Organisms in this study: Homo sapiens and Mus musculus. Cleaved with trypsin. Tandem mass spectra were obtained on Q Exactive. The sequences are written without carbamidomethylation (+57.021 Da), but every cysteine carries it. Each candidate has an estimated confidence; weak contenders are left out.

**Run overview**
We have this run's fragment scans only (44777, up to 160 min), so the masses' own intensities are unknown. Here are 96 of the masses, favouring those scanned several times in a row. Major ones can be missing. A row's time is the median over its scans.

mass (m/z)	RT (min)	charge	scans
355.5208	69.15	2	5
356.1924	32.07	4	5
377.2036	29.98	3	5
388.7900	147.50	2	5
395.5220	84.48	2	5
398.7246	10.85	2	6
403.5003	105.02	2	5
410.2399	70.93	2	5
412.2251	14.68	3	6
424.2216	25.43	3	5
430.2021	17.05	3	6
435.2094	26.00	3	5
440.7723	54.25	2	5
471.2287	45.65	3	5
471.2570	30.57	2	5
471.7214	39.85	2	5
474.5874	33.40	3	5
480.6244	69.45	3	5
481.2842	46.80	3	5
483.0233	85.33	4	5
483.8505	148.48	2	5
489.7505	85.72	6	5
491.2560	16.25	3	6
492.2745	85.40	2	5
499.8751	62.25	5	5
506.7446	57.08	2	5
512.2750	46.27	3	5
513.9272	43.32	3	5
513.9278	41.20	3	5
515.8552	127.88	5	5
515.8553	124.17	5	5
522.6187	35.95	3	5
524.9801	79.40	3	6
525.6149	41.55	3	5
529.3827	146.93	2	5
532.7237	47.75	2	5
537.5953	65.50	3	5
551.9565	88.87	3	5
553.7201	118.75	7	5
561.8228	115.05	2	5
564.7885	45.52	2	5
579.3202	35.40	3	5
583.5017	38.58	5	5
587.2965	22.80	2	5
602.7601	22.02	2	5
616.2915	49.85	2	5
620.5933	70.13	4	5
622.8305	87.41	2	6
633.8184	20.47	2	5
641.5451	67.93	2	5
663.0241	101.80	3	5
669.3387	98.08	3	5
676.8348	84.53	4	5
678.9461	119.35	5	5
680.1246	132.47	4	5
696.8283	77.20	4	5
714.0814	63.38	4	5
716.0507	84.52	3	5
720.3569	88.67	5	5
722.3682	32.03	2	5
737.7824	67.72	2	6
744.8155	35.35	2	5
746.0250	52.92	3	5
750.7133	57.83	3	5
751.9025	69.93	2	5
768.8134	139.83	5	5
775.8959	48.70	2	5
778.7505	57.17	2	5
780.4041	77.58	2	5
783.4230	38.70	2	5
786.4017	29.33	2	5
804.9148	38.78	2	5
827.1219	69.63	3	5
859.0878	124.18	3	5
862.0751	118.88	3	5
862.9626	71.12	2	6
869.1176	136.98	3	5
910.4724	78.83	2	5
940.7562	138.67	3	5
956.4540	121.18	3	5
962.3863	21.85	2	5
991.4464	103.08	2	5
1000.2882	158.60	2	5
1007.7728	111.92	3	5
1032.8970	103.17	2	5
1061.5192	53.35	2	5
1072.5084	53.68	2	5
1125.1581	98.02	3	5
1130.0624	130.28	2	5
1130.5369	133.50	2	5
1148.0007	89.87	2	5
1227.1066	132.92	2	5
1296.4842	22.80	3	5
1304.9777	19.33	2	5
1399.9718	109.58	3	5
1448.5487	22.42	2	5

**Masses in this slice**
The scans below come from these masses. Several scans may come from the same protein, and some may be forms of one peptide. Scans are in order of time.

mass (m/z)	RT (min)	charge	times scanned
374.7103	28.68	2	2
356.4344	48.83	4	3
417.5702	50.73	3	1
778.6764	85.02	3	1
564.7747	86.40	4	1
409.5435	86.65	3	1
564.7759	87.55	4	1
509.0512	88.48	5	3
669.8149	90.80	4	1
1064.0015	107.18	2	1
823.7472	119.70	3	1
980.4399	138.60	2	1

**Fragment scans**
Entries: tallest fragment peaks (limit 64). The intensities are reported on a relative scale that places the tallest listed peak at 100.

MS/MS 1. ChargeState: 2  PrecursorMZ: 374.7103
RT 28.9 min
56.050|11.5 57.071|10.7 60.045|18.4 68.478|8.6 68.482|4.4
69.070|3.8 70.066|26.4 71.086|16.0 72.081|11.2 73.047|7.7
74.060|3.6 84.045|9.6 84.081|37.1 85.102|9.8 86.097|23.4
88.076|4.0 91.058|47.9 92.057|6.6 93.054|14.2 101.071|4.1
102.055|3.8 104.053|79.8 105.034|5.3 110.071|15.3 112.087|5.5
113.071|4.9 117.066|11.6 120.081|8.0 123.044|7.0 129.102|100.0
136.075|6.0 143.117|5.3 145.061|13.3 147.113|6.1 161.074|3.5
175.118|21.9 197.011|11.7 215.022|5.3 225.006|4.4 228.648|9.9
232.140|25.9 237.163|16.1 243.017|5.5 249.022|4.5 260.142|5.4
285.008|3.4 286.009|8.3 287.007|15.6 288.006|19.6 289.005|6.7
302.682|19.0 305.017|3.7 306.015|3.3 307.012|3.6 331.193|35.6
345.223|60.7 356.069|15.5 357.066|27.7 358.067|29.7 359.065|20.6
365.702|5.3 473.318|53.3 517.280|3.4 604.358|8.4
Best match: SGMKIGR (99%)
Protein: Small ribosomal subunit protein uS11 (RPS14, P62263, Homo sapiens)
Identified fragments:
a1: 60.045
immonium K-NH3: 84.081
immonium L/I: 86.097
immonium M: 104.053
immonium R-NH3: 112.087
a2: 117.066
b2: 145.061
y1: 175.118
y4-NH3²⁺: 228.648
y2: 232.140
y4²⁺: 237.163
internal MK: 260.142
y5²⁺: 302.682
y6²⁺: 331.193
y3: 345.223
precursor-H2O²⁺: 365.702
y4: 473.318
b5: 517.280
y5: 604.358

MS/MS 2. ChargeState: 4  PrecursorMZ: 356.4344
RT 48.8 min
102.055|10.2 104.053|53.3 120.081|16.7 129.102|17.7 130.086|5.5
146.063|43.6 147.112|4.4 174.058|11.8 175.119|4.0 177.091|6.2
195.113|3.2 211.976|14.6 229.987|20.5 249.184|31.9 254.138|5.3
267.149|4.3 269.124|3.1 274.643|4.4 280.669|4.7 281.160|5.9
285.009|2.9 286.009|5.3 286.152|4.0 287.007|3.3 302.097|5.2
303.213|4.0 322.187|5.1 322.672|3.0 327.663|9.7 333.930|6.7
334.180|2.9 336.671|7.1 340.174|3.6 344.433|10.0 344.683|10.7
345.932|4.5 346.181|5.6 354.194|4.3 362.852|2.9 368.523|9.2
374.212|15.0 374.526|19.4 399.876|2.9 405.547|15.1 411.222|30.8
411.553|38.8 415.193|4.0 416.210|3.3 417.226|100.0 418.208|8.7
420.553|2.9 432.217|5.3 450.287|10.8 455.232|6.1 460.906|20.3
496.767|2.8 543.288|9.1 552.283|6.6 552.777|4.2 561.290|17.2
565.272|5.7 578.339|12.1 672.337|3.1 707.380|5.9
Best match: [Acetyl]-MEREKEQFRK (90%); alternatively MEREK[Acetyl]EQFRK (10%)
Localization is not certain.
Protein: Heterogeneous nuclear ribonucleoproteins A2/B1 (Hnrnpa2b1, B7ZP22, Mus musculus)
Identified fragments (best match):
immonium E: 102.055
immonium M: 104.053
immonium F: 120.081
y1-H2O: 129.102
y1-NH3: 130.086
a1: 146.063
y1: 147.112
b1: 174.058
y4-NH3²⁺: 281.160
internal ER: 286.152
y2: 303.213
y5²⁺: 354.194
y8³⁺: 374.212
internal ERE: 415.193
y9³⁺: 417.226
internal EREK: 543.288
y4: 578.339
y5: 707.380

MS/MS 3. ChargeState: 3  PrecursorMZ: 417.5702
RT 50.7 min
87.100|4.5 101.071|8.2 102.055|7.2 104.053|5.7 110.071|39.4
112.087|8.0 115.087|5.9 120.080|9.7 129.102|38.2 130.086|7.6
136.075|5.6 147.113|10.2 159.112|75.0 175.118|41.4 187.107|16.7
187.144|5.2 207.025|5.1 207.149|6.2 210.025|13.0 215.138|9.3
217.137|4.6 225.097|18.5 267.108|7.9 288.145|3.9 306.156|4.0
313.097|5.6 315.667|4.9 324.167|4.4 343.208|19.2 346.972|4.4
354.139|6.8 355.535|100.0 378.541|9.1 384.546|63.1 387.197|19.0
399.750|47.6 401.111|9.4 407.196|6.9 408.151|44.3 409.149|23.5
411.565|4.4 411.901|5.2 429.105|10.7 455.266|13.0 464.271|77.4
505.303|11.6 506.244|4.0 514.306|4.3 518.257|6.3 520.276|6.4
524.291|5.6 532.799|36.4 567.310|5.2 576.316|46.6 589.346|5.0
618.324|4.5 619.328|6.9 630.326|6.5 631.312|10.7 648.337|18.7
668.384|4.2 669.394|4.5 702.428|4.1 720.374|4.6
Best match: VSHELGPSLRR (99%)
Protein: ATP-dependent RNA helicase DHX30 (DHX30, Q7L2E3, Homo sapiens)
Identified fragments:
immonium E: 102.055
immonium H: 110.071
immonium R-NH3: 112.087
a2: 159.112
y1: 175.118
b2: 187.107
internal SH: 225.097
internal HE: 267.108
b3-H2O: 306.156
b3: 324.167
y6²⁺: 343.208
internal SHE: 354.139
y9³⁺: 355.535
y10³⁺: 384.546
y7²⁺: 399.750
precursor-H2O³⁺: 411.565
precursor-H2O³⁺+i: 411.901
y8-H2O²⁺: 455.266
y8²⁺: 464.271
y4-NH3: 514.306
y9-NH3²⁺: 524.291
y9²⁺: 532.799
y10-H2O²⁺: 567.310
y10²⁺: 576.316
y6-NH3: 668.384

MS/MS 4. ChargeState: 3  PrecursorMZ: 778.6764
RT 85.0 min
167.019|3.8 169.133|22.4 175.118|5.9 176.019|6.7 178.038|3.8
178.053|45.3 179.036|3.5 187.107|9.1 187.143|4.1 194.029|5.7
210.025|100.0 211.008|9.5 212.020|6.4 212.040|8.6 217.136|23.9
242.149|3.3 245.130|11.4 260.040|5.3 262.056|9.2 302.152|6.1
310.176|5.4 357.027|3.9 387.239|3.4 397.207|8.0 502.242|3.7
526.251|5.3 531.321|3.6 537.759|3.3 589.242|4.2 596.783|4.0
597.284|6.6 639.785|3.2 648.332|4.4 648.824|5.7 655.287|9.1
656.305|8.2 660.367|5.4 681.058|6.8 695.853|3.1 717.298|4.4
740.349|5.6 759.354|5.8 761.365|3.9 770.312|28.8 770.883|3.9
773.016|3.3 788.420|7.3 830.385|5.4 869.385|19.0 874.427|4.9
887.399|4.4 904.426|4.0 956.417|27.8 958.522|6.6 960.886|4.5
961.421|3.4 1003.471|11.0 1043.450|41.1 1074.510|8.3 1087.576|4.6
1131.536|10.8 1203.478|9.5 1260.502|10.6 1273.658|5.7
Best match: LMGIKSEDEAGCSSVDEESYK (99%)
Protein: Arginine/serine-rich coiled-coil protein 2 (RSRC2, Q7L4I2, Homo sapiens)
Identified fragments:
a2: 217.136
b2: 245.130
b3: 302.152
y2: 310.176
y3: 397.207
b9²⁺: 502.242
y4: 526.251
b10²⁺: 537.759
y5: 655.287
y6: 770.312
y7: 869.385
b8: 874.427
y8: 956.417
b18-NH3²⁺: 960.886
b9: 1003.471
y9: 1043.450
b10: 1074.510
b11: 1131.536
y10: 1203.478
y11: 1260.502

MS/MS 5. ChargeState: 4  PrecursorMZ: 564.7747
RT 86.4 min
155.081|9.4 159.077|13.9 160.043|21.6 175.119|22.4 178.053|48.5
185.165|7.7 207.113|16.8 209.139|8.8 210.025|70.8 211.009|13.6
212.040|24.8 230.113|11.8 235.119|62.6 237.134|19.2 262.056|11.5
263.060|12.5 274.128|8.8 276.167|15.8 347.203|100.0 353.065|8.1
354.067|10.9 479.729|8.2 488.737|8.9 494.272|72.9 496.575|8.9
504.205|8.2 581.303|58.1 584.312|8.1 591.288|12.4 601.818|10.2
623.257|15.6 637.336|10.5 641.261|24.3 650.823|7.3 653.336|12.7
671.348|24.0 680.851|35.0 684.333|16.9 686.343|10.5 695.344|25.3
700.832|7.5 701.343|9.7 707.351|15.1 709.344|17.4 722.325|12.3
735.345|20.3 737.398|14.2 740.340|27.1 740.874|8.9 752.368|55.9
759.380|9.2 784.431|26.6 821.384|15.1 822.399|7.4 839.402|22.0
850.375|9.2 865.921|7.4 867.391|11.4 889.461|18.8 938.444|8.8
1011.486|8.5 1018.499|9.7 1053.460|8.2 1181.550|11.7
Best match: HPGSFDVVHVKDAN[Deamidated]GNSFATR (98%)
Protein: Small ribosomal subunit protein eS4, X isoform (RPS4X, P62701, Homo sapiens) (or a close relative)
Identified fragments:
internal PG: 155.081
y1: 175.119
internal VH-CO: 209.139
b2: 235.119
internal VH: 237.134
b3-H2O: 274.128
y2: 276.167
y3: 347.203
b9-H2O²⁺: 479.729
b9²⁺: 488.737
y4: 494.272
internal PGSFD: 504.205
y5: 581.303
y11²⁺: 591.288
b6-H2O: 623.257
b6: 641.261
b12-H2O²⁺: 650.823
b13-H2O²⁺: 686.343
y6: 695.344
y13-NH3²⁺: 700.832
y13²⁺: 709.344
b7-H2O: 722.325
y7-NH3: 735.345
b7: 740.340
y7: 752.368
b8-H2O: 821.384
b8: 839.402
y8-NH3: 850.375
y16²⁺: 865.921
y8: 867.391
y9: 938.444
y19²⁺: 1011.486
y10: 1053.460
y11: 1181.550

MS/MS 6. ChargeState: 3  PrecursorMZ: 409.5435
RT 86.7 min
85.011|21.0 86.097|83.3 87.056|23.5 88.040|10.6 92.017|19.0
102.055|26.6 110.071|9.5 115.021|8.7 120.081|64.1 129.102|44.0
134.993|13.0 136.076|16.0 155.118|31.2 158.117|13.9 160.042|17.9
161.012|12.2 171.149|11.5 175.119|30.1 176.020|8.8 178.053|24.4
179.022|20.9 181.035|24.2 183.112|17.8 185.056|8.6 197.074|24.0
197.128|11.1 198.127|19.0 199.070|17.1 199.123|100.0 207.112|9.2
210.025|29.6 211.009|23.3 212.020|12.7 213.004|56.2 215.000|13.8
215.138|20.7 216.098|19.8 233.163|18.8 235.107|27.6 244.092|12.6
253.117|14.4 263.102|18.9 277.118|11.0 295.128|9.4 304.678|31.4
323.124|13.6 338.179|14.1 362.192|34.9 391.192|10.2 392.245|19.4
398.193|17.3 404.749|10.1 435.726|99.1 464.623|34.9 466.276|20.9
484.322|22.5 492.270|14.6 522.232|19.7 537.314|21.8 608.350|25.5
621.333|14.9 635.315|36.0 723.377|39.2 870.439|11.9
Best match: NELFDAAKYR (99%)
Protein: ATP-dependent RNA helicase DHX30 (DHX30, Q7L2E3, Homo sapiens)
Identified fragments:
immonium L/I: 86.097
a1: 87.056
immonium D: 88.040
immonium E: 102.055
immonium F: 120.081
immonium Y: 136.076
y1: 175.119
a2: 216.098
b2: 244.092
y5²⁺: 304.678
y2: 338.179
y6²⁺: 362.192
y7²⁺: 435.726
y3: 466.276
y8²⁺: 492.270
y4: 537.314
y5: 608.350
y6: 723.377
y7: 870.439

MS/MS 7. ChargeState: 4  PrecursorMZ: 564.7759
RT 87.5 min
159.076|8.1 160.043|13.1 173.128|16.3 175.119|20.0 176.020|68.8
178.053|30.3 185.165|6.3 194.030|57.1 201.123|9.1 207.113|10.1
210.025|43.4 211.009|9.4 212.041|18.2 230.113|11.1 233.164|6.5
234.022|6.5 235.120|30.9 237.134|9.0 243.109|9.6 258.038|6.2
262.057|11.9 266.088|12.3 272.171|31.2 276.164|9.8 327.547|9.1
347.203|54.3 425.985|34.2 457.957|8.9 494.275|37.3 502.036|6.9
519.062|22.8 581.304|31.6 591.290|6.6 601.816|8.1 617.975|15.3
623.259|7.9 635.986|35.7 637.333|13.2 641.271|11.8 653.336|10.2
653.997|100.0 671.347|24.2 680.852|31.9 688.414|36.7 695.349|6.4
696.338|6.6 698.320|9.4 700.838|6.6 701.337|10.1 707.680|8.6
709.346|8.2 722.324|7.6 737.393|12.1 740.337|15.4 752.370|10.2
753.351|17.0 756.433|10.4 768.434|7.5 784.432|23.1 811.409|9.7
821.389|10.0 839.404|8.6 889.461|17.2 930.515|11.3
The same precursor as scan 5. A modification may sit on another residue here, which would move the fragments between the two sites. Shared peaks include that scan's b8, y1, y2, y3, y4, y5, y11²⁺ and y13²⁺.
Best match: HPGSFDVVHVKDANGN[Deamidated]SFATR (80%); alternatively HPGSFDVVHVKDAN[Deamidated]GNSFATR (15%)
Localization is not certain.
Protein: Small ribosomal subunit protein eS4, X isoform (RPS4X, P62701, Homo sapiens) (or a close relative)
Identified fragments (best match):
y1: 175.119
b2: 235.120
internal ANG: 243.109
y2: 276.164
y3: 347.203
y4: 494.275
y5: 581.304
y11²⁺: 591.290
b6-H2O: 623.259
b6: 641.271
b13²⁺: 695.349
y6: 696.338
y13-NH3²⁺: 700.838
y13-NH3²⁺+i: 701.337
y13²⁺: 709.346
b7-H2O: 722.324
b7: 740.337
b14²⁺: 752.370
y7: 753.351
a8: 811.409
b8-H2O: 821.389
b8: 839.404

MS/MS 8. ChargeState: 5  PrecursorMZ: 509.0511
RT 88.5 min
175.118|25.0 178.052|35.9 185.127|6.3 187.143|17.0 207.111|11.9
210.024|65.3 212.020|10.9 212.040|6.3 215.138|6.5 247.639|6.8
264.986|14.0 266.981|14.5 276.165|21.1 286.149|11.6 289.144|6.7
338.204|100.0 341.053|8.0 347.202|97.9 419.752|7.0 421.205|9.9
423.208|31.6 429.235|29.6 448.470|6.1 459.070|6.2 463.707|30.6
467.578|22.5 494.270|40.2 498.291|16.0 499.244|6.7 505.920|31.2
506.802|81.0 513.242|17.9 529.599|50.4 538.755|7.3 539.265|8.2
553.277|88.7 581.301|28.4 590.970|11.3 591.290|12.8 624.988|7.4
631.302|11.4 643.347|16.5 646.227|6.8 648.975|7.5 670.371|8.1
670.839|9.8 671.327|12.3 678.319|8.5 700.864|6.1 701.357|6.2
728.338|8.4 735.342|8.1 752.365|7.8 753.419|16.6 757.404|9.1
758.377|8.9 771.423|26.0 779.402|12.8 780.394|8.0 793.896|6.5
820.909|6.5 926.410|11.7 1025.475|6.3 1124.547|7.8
Compared with scan 5, this peptide measures about 285.15 Da heavier. The peaks in common include scan 5's y1, y2, y3, y4, y5 and y7. Moved by the same mass, divided by the ion's charge: that scan's b6 to 926.410 (b8 here), b7 to 1025.475 (b9 here), b8 to 1124.547 (b10 here), b9²⁺ to 631.302 (b11²⁺ here).
Best match: ERHPGSFDVVHVKDAN[Deamidated]GNSFATR (85%); alternatively ERHPGSFDVVHVKDANGNSFATR picked at isotope +1 (5%)
The extra dalton could be deamidation or an isotope peak.
Protein: Small ribosomal subunit protein eS4, X isoform (RPS4X, P62701, Homo sapiens) (or a close relative)
Identified fragments (best match):
y1: 175.118
y4²⁺: 247.639
y2: 276.165
b2: 286.149
b5²⁺: 289.144
y3: 347.202
b11³⁺: 421.205
b3: 423.208
b8²⁺: 463.707
y4: 494.270
b9²⁺: 513.242
y5: 581.301
b11²⁺: 631.302
y6-NH3: 678.319
y7-NH3: 735.342
y7: 752.365
b8: 926.410
b9: 1025.475
b10: 1124.547

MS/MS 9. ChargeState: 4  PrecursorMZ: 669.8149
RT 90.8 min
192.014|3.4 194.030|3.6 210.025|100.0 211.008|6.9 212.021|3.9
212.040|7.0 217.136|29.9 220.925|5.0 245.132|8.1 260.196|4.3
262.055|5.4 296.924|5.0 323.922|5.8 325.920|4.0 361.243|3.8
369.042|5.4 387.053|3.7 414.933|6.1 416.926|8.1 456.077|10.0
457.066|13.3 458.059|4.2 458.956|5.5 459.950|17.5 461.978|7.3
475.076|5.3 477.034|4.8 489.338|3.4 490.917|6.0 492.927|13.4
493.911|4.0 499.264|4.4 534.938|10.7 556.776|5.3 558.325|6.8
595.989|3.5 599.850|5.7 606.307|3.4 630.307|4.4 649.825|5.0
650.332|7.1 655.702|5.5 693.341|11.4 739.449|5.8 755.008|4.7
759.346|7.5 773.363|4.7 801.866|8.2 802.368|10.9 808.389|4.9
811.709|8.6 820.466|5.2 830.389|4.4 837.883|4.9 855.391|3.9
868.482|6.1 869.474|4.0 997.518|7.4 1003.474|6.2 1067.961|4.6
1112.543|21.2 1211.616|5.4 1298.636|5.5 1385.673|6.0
Compared with scan 4, this peptide measures about 342.22 Da heavier. Recurring here: scan 4's b2 and b9. Shifted by that mass: that scan's y4 to 868.482 (y7 here), y5 to 997.518 (y8 here), y6 to 1112.543 (y9 here), y7 to 1211.616 (y10 here), y8 to 1298.636 (y11 here).
Best match: LMGIKSEDEAGCSSVDEESYKTLK (99%)
Protein: Arginine/serine-rich coiled-coil protein 2 (RSRC2, Q7L4I2, Homo sapiens)
Identified fragments:
a2: 217.136
b2: 245.132
y2: 260.196
y3: 361.243
y4: 489.338
y8²⁺: 499.264
y9²⁺: 556.776
y10²⁺: 606.307
y11²⁺: 649.825
y11²⁺+i: 650.332
y12²⁺: 693.341
y13²⁺: 773.363
y14²⁺: 801.866
y14²⁺+i: 802.368
y7: 868.482
y8: 997.518
b9: 1003.474
y9: 1112.543
y10: 1211.616
y11: 1298.636
y12: 1385.673

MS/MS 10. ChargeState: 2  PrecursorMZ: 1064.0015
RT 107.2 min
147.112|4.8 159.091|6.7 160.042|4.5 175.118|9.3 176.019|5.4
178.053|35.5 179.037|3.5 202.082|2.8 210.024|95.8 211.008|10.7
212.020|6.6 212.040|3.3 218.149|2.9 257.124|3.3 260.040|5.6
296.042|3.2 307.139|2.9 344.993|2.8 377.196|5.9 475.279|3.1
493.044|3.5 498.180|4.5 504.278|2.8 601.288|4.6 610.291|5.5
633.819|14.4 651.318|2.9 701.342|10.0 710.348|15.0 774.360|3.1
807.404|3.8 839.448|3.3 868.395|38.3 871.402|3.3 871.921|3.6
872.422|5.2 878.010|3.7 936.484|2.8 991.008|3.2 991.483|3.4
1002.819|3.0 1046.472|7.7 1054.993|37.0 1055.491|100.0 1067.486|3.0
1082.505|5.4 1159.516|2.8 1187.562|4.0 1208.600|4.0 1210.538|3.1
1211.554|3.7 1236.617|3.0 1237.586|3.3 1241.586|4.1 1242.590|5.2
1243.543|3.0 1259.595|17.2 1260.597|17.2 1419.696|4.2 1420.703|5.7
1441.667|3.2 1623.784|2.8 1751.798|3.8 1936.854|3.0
Best match: QQEEVFRNLDAQYEMAR (90%)
Protein: Arginine/serine-rich coiled-coil protein 2 (RSRC2, Q7L4I2, Homo sapiens)
Identified fragments:
y1: 175.118
b2: 257.124
y3: 377.196
b4-NH3: 498.180
y7: 868.395
precursor-H2O²⁺: 1054.993
precursor-NH3²⁺: 1055.491
y10: 1210.538
b10-H2O: 1241.586
b10-H2O+i: 1242.590
b10: 1259.595
b10+i: 1260.597
b12-NH3: 1441.667

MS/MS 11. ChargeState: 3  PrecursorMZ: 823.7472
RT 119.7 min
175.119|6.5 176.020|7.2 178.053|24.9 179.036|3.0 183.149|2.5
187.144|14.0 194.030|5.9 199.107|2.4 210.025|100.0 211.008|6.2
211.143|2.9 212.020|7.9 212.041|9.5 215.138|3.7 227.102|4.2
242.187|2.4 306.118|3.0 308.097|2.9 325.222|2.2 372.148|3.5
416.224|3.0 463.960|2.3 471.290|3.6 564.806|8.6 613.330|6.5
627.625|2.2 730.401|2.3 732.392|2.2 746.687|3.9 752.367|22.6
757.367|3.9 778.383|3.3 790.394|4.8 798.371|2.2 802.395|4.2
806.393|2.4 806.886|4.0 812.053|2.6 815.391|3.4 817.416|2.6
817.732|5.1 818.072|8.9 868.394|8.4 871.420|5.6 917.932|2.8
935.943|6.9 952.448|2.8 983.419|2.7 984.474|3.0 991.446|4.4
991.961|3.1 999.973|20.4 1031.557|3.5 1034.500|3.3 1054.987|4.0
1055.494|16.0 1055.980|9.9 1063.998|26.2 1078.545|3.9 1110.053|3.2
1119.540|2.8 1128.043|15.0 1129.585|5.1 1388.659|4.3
Best match: TLKQQEEVFRNLDAQYEMAR (99%)
Protein: Arginine/serine-rich coiled-coil protein 2 (RSRC2, Q7L4I2, Homo sapiens)
Identified fragments:
y1: 175.119
a2: 187.144
b2: 215.138
b3-H2O: 325.222
b4: 471.290
y18³⁺: 752.367
y12²⁺: 757.367
y13-NH3²⁺: 798.371
y13²⁺: 806.886
precursor-H2O³⁺: 817.732
precursor-NH3³⁺: 818.072
y7: 868.394
y14²⁺: 871.420
y15²⁺: 935.943
y8: 983.419
y16-NH3²⁺: 991.446
y16²⁺: 999.973
y17-H2O²⁺: 1054.987
y17-NH3²⁺: 1055.494
y17²⁺: 1063.998
y18-NH3²⁺: 1119.540
y18²⁺: 1128.043

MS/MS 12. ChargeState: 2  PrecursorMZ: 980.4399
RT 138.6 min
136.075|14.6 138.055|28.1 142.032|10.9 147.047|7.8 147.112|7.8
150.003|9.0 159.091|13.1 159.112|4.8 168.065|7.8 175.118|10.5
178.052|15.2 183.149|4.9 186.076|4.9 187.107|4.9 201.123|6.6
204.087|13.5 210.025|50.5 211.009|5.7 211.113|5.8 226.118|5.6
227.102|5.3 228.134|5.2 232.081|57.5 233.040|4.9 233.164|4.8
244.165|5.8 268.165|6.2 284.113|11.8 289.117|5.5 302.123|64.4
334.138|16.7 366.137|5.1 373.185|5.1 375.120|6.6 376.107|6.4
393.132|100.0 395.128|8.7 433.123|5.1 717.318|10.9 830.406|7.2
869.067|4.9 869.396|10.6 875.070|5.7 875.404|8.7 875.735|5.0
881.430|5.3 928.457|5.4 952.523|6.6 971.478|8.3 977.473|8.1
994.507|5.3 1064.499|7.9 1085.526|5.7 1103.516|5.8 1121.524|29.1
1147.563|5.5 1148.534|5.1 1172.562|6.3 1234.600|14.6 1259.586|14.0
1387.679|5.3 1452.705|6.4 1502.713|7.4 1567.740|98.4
Best match: TCMDVLRENQMYGTNK (60%); alternatively something unlisted (40%)
Protein: Kinesin-like protein KIF23 (KIF23, Q02241, Homo sapiens), if the peptide is right
Identified fragments:
immonium Y: 136.075
y1: 147.112
b3-H2O: 375.120
b3: 393.132
y12: 1452.705
y13: 1567.740

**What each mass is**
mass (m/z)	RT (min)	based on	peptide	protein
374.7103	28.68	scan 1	SGMKIGR	RPS14
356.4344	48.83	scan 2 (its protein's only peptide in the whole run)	[Acetyl]-MEREKEQFRK (site uncertain)	Hnrnpa2b1 (rests on one peptide)
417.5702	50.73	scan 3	VSHELGPSLRR	DHX30
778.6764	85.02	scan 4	LMGIKSEDEAGCSSVDEESYK	RSRC2
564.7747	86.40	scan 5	HPGSFDVVHVKDAN[Deamidated]GNSFATR	RPS4X (or a close relative)
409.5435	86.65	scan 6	NELFDAAKYR	DHX30
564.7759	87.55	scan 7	HPGSFDVVHVKDANGN[Deamidated]SFATR (site uncertain)	RPS4X (or a close relative)
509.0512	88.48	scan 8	ERHPGSFDVVHVKDAN[Deamidated]GNSFATR	RPS4X (or a close relative)
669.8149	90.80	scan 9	LMGIKSEDEAGCSSVDEESYKTLK	RSRC2
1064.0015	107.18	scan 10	QQEEVFRNLDAQYEMAR	RSRC2
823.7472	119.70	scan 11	TLKQQEEVFRNLDAQYEMAR	RSRC2
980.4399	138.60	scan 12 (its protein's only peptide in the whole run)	TCMDVLRENQMYGTNK (uncertain)	KIF23, if the peptide is right (rests on one peptide)

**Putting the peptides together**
- Scans 3 and 6: 2 peptides of ATP-dependent RNA helicase DHX30 (DHX30, Q7L2E3, Homo sapiens). These scans cover residues 131-140 and 503-513 of its 1194 residues.
- Scans 4, 9, 10 and 11: 4 peptides of Arginine/serine-rich coiled-coil protein 2 (RSRC2, Q7L4I2, Homo sapiens). These scans cover residues 371-411 of its 434 residues.
- Scans 5, 7 and 8: 2 peptides of Small ribosomal subunit protein eS4, X isoform (RPS4X, P62701, Homo sapiens). These scans cover residues 199-221 of its 263 residues. Each could also come from a close relative.